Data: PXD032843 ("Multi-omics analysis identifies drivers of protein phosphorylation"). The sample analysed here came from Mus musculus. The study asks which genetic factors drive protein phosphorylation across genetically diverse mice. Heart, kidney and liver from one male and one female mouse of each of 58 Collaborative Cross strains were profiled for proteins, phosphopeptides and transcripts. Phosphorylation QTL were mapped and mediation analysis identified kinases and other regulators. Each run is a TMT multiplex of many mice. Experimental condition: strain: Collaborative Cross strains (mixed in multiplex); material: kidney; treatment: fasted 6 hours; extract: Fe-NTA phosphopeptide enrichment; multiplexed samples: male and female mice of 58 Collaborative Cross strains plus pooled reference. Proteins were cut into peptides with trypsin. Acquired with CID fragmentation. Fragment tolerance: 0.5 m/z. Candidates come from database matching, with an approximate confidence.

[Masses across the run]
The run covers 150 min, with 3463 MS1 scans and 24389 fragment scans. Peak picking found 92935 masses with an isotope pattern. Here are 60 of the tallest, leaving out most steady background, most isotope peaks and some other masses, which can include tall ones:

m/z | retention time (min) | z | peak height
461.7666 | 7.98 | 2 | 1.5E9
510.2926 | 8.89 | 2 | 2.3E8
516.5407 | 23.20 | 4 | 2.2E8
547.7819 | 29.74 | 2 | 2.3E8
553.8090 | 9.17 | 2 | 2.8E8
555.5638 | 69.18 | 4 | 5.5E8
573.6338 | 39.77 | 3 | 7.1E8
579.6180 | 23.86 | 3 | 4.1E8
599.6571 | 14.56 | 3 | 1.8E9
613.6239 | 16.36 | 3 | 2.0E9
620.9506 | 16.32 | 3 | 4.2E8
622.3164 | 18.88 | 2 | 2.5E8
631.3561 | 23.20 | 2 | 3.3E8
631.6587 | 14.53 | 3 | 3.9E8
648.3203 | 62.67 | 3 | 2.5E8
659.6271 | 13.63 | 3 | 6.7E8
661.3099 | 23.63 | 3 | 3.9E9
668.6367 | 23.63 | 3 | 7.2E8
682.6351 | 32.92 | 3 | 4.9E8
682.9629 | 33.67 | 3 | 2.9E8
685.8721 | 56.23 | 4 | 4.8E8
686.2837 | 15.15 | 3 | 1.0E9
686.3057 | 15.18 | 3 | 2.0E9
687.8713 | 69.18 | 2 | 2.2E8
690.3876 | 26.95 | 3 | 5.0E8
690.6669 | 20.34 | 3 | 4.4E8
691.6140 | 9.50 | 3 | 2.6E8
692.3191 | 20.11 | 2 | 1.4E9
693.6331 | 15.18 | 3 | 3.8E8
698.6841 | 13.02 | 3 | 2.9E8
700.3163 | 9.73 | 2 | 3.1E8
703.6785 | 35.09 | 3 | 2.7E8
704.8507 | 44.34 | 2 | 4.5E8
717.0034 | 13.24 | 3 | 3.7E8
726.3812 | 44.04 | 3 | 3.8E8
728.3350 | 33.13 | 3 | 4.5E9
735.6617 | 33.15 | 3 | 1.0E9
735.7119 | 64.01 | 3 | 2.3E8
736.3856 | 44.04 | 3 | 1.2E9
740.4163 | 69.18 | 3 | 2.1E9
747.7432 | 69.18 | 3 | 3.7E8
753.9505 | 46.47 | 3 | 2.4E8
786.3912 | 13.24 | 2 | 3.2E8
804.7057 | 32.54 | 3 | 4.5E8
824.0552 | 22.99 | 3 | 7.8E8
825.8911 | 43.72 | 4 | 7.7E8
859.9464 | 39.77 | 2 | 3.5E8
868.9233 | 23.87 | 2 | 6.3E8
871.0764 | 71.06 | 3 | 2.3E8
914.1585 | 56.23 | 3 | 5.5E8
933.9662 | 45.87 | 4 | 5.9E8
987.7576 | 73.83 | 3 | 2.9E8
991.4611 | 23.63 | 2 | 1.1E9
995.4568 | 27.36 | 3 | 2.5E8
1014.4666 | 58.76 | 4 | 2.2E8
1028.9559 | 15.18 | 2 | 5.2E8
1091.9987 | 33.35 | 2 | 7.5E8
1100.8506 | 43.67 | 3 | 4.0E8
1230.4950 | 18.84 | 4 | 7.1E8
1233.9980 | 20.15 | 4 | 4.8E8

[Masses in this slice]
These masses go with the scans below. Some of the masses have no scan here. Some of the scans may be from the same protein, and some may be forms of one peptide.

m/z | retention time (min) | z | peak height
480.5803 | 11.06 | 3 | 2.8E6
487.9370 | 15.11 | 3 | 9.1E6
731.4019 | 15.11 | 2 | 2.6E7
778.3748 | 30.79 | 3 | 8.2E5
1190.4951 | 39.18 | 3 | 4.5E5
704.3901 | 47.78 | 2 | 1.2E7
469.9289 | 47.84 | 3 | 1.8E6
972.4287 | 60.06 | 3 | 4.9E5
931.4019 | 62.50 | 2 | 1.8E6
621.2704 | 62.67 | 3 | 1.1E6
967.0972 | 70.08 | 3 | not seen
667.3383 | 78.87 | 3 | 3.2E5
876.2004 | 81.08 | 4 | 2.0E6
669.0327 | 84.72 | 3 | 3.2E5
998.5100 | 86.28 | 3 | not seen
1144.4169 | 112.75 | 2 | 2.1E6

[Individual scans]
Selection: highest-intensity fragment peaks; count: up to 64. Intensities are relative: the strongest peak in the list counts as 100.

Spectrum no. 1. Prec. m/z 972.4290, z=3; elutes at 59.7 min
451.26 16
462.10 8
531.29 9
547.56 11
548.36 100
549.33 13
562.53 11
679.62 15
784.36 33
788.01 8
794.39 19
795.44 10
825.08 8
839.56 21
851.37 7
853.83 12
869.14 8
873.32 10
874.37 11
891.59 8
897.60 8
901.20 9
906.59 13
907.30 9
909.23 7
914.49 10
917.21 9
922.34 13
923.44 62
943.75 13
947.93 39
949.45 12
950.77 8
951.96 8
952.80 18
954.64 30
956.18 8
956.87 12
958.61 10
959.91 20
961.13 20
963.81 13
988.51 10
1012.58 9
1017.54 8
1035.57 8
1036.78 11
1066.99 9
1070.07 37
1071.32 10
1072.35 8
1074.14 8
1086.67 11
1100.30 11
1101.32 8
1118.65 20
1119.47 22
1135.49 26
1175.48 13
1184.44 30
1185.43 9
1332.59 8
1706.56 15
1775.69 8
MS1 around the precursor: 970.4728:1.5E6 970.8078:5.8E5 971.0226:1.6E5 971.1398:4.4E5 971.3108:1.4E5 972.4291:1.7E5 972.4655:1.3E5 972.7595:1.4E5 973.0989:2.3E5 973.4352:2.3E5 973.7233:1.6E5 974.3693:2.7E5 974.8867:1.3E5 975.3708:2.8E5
Proposed sequence: [TMTpro]-SVAS[Phospho]NQS[Phospho]EM[Oxidation]EYSSLQDMPK[TMTpro], likely, 65%; [TMTpro]-S[Phospho]VASNQS[Phospho]EM[Oxidation]EYSSLQDMPK[TMTpro], unlikely, 5%; none of these, unlikely, 30%
Same sequence; the site is what is uncertain.
Source protein: Cell cycle and apoptosis regulator protein 2 (Ccar2, Q8VDP4), if the peptide is right
Peaks accounted for (best match): 451.26 is y1+, 531.29 is y2-NH3+, 548.36 is y2+, 549.33 is y2+ isotope, 794.39 is y4+, 795.44 is y4+ isotope, 825.08 is y11++, 853.83 is b11++, 897.60 is b12++, 922.34 is y5+, 1012.58 is b15-H3PO4++, 1017.54 is y6-H2O+, 1035.57 is y6+, 1036.78 is y14++, 1070.07 is b16-H3PO4++, 1135.49 is b17-H3PO4++, 1175.48 is b17-H2O++, 1184.44 is b17++ or b18-H3PO4++, 1706.56 is b11+, 1775.69 is b12-H2O+

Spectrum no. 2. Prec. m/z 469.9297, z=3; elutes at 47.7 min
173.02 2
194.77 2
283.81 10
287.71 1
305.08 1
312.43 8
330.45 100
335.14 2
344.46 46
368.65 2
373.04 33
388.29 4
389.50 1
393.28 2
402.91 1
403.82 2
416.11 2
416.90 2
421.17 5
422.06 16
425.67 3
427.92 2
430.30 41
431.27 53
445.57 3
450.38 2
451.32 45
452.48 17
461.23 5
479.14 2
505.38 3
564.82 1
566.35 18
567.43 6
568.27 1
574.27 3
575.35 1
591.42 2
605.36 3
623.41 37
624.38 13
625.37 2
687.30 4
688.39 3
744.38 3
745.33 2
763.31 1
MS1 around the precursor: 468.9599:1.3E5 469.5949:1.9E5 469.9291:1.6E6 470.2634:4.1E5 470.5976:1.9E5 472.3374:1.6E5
Proposed sequence: [TMTpro]-SLS[Phospho]LGDK[TMTpro], probable, 85%; [TMTpro]-S[Phospho]LSLGDK[TMTpro], unlikely, 15%
Same sequence; the site is what is uncertain.
Source protein: Synergin gamma (Synrg, Q5SV85)
Peaks accounted for (best match): 283.81 is y2++, 312.43 is y3++, 344.46 is b4-H3PO4++, 373.04 is b5-H3PO4++, 422.06 is b5++, 430.30 is b6-H3PO4++, 451.32 is y1+, 505.38 is b2+, 566.35 is y2+, 567.43 is y2+ isotope, 574.27 is b3-H3PO4+, 575.35 is b3-H3PO4+ isotope, 605.36 is y3-H2O+, 623.41 is y3+, 624.38 is y3+ isotope, 744.38 is b5-H3PO4+

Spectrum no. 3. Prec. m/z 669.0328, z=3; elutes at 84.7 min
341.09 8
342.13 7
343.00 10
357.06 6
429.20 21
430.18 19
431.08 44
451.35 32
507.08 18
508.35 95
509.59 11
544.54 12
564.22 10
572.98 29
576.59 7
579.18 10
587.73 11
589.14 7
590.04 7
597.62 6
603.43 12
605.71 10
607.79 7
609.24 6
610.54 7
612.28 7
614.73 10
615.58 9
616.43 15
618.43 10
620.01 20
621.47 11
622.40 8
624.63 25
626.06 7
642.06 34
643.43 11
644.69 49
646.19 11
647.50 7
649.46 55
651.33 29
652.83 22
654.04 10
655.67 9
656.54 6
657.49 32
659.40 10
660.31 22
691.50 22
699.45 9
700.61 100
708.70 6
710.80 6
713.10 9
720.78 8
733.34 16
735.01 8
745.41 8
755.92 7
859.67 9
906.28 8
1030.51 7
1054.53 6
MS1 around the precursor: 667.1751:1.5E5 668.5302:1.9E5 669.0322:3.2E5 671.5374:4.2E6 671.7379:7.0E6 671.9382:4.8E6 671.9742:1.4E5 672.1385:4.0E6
Proposed sequence: [TMTpro]-SLDLPSIGGSS[Phospho]VGK[TMTpro], probable, 85%; [TMTpro]-SLDLPSIGGS[Phospho]SVGK[TMTpro], unlikely, 15%
Same sequence; the site is what is uncertain.
Source protein: Synergin gamma (Synrg, Q5SV85)
Peaks accounted for (best match): 431.08 is y5++, 451.35 is y1+, 508.35 is y2+, 544.54 is b8++ or y8++, 572.98 is b9++, 616.43 is b10++, 644.69 is y11-H3PO4++, 733.34 is b4+, 1030.51 is b7+

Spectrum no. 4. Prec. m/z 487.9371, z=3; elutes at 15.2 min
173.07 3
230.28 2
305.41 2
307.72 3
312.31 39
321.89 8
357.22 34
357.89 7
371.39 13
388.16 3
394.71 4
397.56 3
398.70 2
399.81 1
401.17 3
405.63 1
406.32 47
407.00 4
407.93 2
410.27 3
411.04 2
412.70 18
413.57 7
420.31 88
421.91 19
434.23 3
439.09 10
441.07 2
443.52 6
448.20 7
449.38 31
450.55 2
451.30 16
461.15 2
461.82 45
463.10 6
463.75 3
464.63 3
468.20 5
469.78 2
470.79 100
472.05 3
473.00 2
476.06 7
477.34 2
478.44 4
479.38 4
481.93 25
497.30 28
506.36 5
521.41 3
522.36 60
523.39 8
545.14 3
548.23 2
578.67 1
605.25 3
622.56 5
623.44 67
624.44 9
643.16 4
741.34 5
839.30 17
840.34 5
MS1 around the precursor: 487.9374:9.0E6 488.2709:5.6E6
Proposed sequence: [TMTpro]-GNS[Phospho]PVTAK[TMTpro], confident, 99%
Source protein: p21-activated protein kinase-interacting protein 1 (Pak1ip1, Q9DCE5)
Peaks accounted for: 312.31 is y3++, 371.39 is b5-H3PO4++, 410.27 is y5++, 420.31 is b5++, 421.91 is b6-H3PO4++, 448.20 is a2+, 451.30 is y1+, 461.82 is b6-H2O++, 470.79 is b6++, 481.93 is precursor-H2O+++, 497.30 is b7-H2O++, 506.36 is b7++, 522.36 is y2+, 523.39 is y2+ isotope, 623.44 is y3+, 624.44 is y3+ isotope, 643.16 is b3+, 741.34 is b5-H3PO4+, 839.30 is b5+, 840.34 is b5+ isotope

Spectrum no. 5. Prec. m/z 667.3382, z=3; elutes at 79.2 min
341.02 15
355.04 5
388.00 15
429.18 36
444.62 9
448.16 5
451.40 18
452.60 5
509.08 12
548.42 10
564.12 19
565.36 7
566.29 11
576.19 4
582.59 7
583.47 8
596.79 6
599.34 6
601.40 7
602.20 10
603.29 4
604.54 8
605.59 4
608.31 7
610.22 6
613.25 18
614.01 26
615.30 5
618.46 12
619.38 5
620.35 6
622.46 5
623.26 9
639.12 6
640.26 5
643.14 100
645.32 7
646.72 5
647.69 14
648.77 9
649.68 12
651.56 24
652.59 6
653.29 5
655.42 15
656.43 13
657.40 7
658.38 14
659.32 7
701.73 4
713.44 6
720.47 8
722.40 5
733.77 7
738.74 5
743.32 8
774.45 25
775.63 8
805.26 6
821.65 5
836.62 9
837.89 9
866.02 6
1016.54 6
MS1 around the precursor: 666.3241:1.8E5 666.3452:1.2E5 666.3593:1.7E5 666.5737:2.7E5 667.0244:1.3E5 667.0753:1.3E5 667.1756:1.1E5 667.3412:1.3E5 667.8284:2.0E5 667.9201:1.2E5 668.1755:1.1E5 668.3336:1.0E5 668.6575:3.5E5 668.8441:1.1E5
Proposed sequence: [TMTpro]-QLLDLELQS[Phospho]QGESR, likely, 75%; [TMTpro]-QLLDLELQSQGES[Phospho]R, unlikely, 15%
Same sequence; the site is what is uncertain.
Source protein: Cysteine sulfinic acid decarboxylase (Csad, Q9DBE0)
Peaks accounted for (best match): 448.16 is y4+, 548.42 is y9-H2O++, 576.19 is y5+, 614.01 is y10++, 622.46 is y11-H3PO4++, 645.32 is y6-H3PO4+, 743.32 is y6+, 774.45 is b4+, 775.63 is b4+ isotope, 1016.54 is b6+

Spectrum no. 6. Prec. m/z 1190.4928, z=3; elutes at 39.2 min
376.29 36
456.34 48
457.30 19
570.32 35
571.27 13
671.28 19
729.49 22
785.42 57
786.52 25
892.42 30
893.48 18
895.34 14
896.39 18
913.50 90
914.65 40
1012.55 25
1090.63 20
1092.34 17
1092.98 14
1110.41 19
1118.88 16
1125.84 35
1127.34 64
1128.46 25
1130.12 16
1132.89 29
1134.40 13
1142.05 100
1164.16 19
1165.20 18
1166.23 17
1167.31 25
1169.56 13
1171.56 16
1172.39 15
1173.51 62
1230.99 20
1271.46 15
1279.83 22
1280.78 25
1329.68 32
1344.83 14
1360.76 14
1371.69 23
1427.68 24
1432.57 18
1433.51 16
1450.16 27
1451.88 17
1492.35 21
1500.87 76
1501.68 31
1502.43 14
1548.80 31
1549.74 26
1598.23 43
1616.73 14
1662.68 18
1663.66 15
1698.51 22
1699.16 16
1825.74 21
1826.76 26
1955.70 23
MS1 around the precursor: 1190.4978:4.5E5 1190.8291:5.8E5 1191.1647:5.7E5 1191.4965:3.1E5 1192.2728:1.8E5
Proposed sequence: [TMTpro]-APQQYS[Phospho]EDEDDYEDEDEDVQNTNPAIR, probable, 95%
Source protein: Ubiquitin carboxyl-terminal hydrolase BAP1 (Bap1, Q99PU7)
Peaks accounted for: 376.29 is b1+, 456.34 is y4+, 457.30 is y4+ isotope, 570.32 is y5+, 571.27 is y5+ isotope, 671.28 is y6+, 729.49 is b4+, 785.42 is y7+, 786.52 is y7+ isotope, 892.42 is b5+, 893.48 is b5+ isotope, 913.50 is y8+, 914.65 is y8+ isotope, 1012.55 is y9+, 1090.63 is b7-H3PO4+, 1134.40 is y19++, 1171.56 is b7-NH3+, 1279.83 is b18++ or b19-H3PO4++, 1371.69 is y12+, 1432.57 is b9+, 1433.51 is b9+ isotope, 1450.16 is b21++, 1451.88 is b22-H3PO4++, 1500.87 is b22++ or y13+, 1662.68 is b11+, 1663.66 is b11+ isotope, 1698.51 is b26++, 1825.74 is b12+, 1826.76 is b12+ isotope

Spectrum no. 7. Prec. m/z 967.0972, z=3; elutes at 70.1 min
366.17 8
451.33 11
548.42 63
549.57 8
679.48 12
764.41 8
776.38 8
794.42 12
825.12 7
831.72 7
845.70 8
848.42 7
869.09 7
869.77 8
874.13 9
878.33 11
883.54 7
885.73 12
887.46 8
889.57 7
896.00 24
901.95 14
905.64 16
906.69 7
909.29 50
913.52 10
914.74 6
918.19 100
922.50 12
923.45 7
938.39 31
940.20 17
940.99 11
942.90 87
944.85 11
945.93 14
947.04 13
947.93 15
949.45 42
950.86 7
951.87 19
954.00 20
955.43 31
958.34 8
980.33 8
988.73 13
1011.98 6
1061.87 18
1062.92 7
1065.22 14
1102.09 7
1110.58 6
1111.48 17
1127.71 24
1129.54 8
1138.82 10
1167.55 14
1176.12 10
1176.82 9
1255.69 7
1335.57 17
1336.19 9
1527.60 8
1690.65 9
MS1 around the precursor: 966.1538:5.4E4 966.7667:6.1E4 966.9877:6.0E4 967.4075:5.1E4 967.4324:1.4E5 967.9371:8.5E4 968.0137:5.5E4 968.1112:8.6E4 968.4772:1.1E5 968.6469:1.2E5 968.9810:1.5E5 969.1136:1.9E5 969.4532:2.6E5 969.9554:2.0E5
Proposed sequence: [TMTpro]-SVAS[Phospho]NQS[Phospho]EMEYSSLQDMPK[TMTpro], possible, 55%; [TMTpro]-S[Phospho]VASNQS[Phospho]EMEYSSLQDMPK[TMTpro], unlikely, 20%; [TMTpro]-S[Phospho]VAS[Phospho]NQSEMEYSSLQDMPK[TMTpro], unlikely, 15%
Same sequence; the site is what is uncertain.
Source protein: Cell cycle and apoptosis regulator protein 2 (Ccar2, Q8VDP4)
Peaks accounted for (best match): 451.33 is y1+, 548.42 is y2+, 549.57 is y2+ isotope, 679.48 is y3+, 764.41 is b10++, 776.38 is y4-H2O+, 794.42 is y4+, 845.70 is b11++, 889.57 is b12++, 922.50 is y5+, 923.45 is y5+ isotope, 980.33 is b14-H2O++ or y14-H3PO4++, 1061.87 is b16-H3PO4++, 1102.09 is b16-H2O++, 1127.71 is b17-H3PO4++, 1167.55 is b17-H2O++, 1176.12 is b18-H3PO4++, 1176.82 is b17++, 1527.60 is b10+, 1690.65 is b11+

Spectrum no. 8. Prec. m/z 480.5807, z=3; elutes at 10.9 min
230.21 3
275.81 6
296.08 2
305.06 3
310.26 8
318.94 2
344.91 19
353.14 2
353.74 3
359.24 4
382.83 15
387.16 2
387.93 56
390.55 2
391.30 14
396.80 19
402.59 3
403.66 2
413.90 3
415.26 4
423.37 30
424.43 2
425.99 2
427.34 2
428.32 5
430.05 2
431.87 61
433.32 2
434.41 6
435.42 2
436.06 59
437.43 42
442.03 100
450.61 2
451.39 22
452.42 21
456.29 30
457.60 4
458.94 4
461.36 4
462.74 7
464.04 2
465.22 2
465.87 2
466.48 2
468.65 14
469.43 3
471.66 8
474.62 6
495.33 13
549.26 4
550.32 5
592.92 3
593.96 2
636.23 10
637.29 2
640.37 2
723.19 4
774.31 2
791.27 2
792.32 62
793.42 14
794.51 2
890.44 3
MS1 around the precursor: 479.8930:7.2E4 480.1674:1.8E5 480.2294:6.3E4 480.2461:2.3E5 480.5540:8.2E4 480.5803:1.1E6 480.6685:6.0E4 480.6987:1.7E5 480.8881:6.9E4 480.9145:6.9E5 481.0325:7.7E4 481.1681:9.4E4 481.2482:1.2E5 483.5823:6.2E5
Proposed sequence: [TMTpro]-EDSSS[Phospho]VK[TMTpro], likely, 75%; [TMTpro]-EDSS[Phospho]SVK[TMTpro], unlikely, 25%
Same sequence; the site is what is uncertain.
Source protein: Synergin gamma (Synrg, Q5SV85)
Peaks accounted for (best match): 310.26 is y3-H3PO4++, 396.80 is b5-H3PO4++, 451.39 is y1+, 549.26 is b2+, 550.32 is y2+, 636.23 is b3+, 637.29 is b3+ isotope, 792.32 is b5-H3PO4+, 793.42 is b5-H3PO4+ isotope, 890.44 is b5+

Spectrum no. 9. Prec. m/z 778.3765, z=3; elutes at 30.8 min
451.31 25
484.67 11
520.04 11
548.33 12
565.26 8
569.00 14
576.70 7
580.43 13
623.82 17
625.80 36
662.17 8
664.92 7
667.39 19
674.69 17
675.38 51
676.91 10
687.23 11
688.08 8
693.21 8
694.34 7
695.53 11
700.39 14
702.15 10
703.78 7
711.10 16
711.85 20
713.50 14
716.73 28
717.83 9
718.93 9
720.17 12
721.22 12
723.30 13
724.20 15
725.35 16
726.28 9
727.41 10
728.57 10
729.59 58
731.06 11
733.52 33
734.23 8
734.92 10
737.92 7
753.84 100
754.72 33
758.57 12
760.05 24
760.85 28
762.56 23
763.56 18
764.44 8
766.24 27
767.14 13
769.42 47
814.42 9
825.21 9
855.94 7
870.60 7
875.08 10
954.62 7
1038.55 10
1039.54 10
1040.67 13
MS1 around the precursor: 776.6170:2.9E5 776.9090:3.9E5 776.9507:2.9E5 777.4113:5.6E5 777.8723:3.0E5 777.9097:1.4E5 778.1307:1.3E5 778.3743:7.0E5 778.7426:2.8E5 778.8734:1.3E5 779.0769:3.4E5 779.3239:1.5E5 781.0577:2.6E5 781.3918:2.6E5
Proposed sequence: [TMTpro]-GTSFEAAATS[Phospho]GGSASSEK[TMTpro], possible, 50%; [TMTpro]-GTSFEAAATSGGS[Phospho]ASSEK[TMTpro], unlikely, 20%; [TMTpro]-GTSFEAAAT[Phospho]SGGSASSEK[TMTpro], unlikely, 15%; none of these, unlikely, 15%
Same sequence; the site is what is uncertain.
Source protein: Electron transfer flavoprotein subunit alpha, mitochondrial (Etfa, Q99LC5)
Peaks accounted for (best match): 451.31 is y1+, 580.43 is y2+, 667.39 is y3+, 718.93 is y12++, 1039.54 is b8+

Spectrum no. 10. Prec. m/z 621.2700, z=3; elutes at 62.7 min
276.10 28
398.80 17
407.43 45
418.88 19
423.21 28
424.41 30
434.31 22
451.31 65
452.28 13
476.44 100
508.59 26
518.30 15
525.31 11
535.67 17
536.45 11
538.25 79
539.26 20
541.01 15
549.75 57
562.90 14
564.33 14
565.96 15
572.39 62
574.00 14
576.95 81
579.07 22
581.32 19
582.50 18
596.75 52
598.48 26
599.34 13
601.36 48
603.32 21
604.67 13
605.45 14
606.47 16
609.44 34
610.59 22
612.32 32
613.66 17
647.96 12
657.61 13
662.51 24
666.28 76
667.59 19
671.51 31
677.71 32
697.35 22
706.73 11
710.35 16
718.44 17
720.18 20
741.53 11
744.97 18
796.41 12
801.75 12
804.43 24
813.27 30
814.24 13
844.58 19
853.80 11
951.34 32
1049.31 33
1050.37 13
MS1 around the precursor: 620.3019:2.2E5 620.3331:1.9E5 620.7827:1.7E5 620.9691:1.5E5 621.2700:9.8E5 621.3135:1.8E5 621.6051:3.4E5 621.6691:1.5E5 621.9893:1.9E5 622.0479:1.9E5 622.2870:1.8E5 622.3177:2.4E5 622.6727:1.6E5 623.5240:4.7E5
Proposed sequence: [TMTpro]-EFES[Phospho]GDFQDFTR, confident, 99%
Source protein: Synergin gamma (Synrg, Q5SV85)
Peaks accounted for: 276.10 is y2+, 407.43 is y6++, 423.21 is y3+, 434.31 is b1+, 476.44 is b6-H3PO4++, 525.31 is b6++, 538.25 is y4+, 539.26 is y4+ isotope, 549.75 is b7-H3PO4++, 576.95 is y9++, 581.32 is b2+, 613.66 is b8-H3PO4++, 666.28 is y5+, 671.51 is b9-H3PO4++, 710.35 is b3+, 720.18 is b9++, 744.97 is b10-H3PO4++, 813.27 is y6+, 814.24 is y6+ isotope, 844.58 is b11++, 1049.31 is b6+, 1050.37 is b6+ isotope

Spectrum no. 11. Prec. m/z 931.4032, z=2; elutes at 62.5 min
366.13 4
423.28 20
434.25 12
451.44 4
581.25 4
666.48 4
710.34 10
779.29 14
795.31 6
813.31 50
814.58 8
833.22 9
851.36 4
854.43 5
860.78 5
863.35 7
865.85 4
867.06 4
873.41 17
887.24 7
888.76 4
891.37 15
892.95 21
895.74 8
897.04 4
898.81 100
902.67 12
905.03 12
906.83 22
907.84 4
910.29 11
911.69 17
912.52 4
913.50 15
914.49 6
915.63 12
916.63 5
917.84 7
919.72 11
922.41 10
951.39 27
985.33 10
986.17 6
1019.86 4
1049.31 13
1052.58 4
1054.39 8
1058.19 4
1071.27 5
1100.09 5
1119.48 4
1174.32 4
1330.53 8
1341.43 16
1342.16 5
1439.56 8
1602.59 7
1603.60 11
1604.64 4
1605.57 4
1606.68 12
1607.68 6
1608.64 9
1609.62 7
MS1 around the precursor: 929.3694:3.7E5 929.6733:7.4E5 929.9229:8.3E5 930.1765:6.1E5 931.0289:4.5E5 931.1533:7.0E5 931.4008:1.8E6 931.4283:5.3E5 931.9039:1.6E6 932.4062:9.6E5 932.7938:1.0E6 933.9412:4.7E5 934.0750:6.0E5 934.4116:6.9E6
The same neutral mass as scan 10, in a different charge state and at about the same time. Shared peaks include scan 10's b1+, b2+, b3+, b6+, y3+ and y6+.
Proposed sequence: [TMTpro]-EFES[Phospho]GDFQDFTR, confident, 99%
Source protein: Synergin gamma (Synrg, Q5SV85)
Peaks accounted for: 423.28 is y3+, 434.25 is b1+, 581.25 is b2+, 710.34 is b3+, 779.29 is b4-H3PO4+, 795.31 is y6-H2O+, 813.31 is y6+, 910.29 is y7-H2O+, 922.41 is precursor-H2O++, 951.39 is b6-H3PO4+, 985.33 is y8+, 986.17 is y8+ isotope, 1049.31 is b6+, 1054.39 is y9-H3PO4+, 1330.53 is y11-H3PO4+, 1341.43 is b9-H3PO4+, 1439.56 is b9+

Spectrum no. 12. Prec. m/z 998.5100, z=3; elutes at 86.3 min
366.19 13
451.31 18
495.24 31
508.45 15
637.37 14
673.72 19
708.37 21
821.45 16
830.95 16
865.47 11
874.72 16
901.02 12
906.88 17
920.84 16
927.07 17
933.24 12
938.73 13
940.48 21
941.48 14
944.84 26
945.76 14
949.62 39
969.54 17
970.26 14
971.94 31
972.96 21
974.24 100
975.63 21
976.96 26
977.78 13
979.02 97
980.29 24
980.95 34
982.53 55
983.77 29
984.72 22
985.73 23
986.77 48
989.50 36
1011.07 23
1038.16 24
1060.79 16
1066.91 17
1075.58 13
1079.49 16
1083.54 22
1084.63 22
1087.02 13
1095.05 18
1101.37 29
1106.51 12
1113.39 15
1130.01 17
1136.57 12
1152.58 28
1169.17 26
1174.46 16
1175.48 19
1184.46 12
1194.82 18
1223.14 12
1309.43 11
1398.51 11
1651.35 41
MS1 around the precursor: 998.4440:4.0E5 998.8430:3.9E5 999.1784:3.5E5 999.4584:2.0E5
Proposed sequence: [TMTpro]-RPAASSDPFLSLNS[Phospho]TEDLAEGK[TMTpro], probable, 85%; [TMTpro]-RPAASSDPFLSLNST[Phospho]EDLAEGK[TMTpro], unlikely, 10%
Same sequence; the site is what is uncertain.
Source protein: Rho GTPase-activating protein 6 (Arhgap6, O54834)
Peaks accounted for (best match): 451.31 is y1+, 495.24 is b7++, 508.45 is y2+, 637.37 is y3+, 708.37 is y4+, 821.45 is y5+, 830.95 is b13++, 865.47 is b14-H3PO4++, 980.95 is b16-H3PO4++, 989.50 is b7+, 1038.16 is b17-H3PO4++, 1060.79 is y16++, 1087.02 is b17++, 1095.05 is y17-H2O++ or b18-H3PO4++, 1130.01 is b19-H3PO4++, 1194.82 is b20-H3PO4++, 1223.14 is b21-H3PO4++

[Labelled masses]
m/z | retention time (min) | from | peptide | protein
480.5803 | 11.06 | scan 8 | [TMTpro]-EDSSS[Phospho]VK[TMTpro] (site uncertain) | Synrg
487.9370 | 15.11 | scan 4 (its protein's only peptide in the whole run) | [TMTpro]-GNS[Phospho]PVTAK[TMTpro] | Pak1ip1 (rests on one peptide)
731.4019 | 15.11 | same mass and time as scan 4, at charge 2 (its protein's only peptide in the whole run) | [TMTpro]-GNS[Phospho]PVTAK[TMTpro] | Pak1ip1 (rests on one peptide)
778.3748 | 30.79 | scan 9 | [TMTpro]-GTSFEAAATS[Phospho]GGSASSEK[TMTpro] (site uncertain) | Etfa
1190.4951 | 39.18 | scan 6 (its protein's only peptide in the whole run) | [TMTpro]-APQQYS[Phospho]EDEDDYEDEDEDVQNTNPAIR | Bap1 (rests on one peptide)
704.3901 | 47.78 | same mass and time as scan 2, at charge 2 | [TMTpro]-SLS[Phospho]LGDK[TMTpro] (site uncertain) | Synrg
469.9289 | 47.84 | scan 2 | [TMTpro]-SLS[Phospho]LGDK[TMTpro] (site uncertain) | Synrg
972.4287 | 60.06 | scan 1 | [TMTpro]-SVAS[Phospho]NQS[Phospho]EM[Oxidation]EYSSLQDMPK[TMTpro] (uncertain) | Ccar2, if the peptide is right
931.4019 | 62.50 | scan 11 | [TMTpro]-EFES[Phospho]GDFQDFTR | Synrg
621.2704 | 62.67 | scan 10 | [TMTpro]-EFES[Phospho]GDFQDFTR | Synrg
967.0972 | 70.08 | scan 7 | [TMTpro]-SVAS[Phospho]NQS[Phospho]EMEYSSLQDMPK[TMTpro] (site uncertain) | Ccar2
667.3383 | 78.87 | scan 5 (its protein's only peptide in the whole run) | [TMTpro]-QLLDLELQS[Phospho]QGESR (site uncertain) | Csad (rests on one peptide)
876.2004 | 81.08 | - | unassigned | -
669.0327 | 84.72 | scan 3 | [TMTpro]-SLDLPSIGGSS[Phospho]VGK[TMTpro] (site uncertain) | Synrg
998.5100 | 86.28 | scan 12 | [TMTpro]-RPAASSDPFLSLNS[Phospho]TEDLAEGK[TMTpro] (site uncertain) | Arhgap6
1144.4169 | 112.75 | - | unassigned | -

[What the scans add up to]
- Scans 2, 3, 8, 10 and 11: 4 peptides of Synergin gamma (Synrg, Q5SV85). These scans cover residues 797-817, 971-982 and 1065-1071 of its 1306 residues.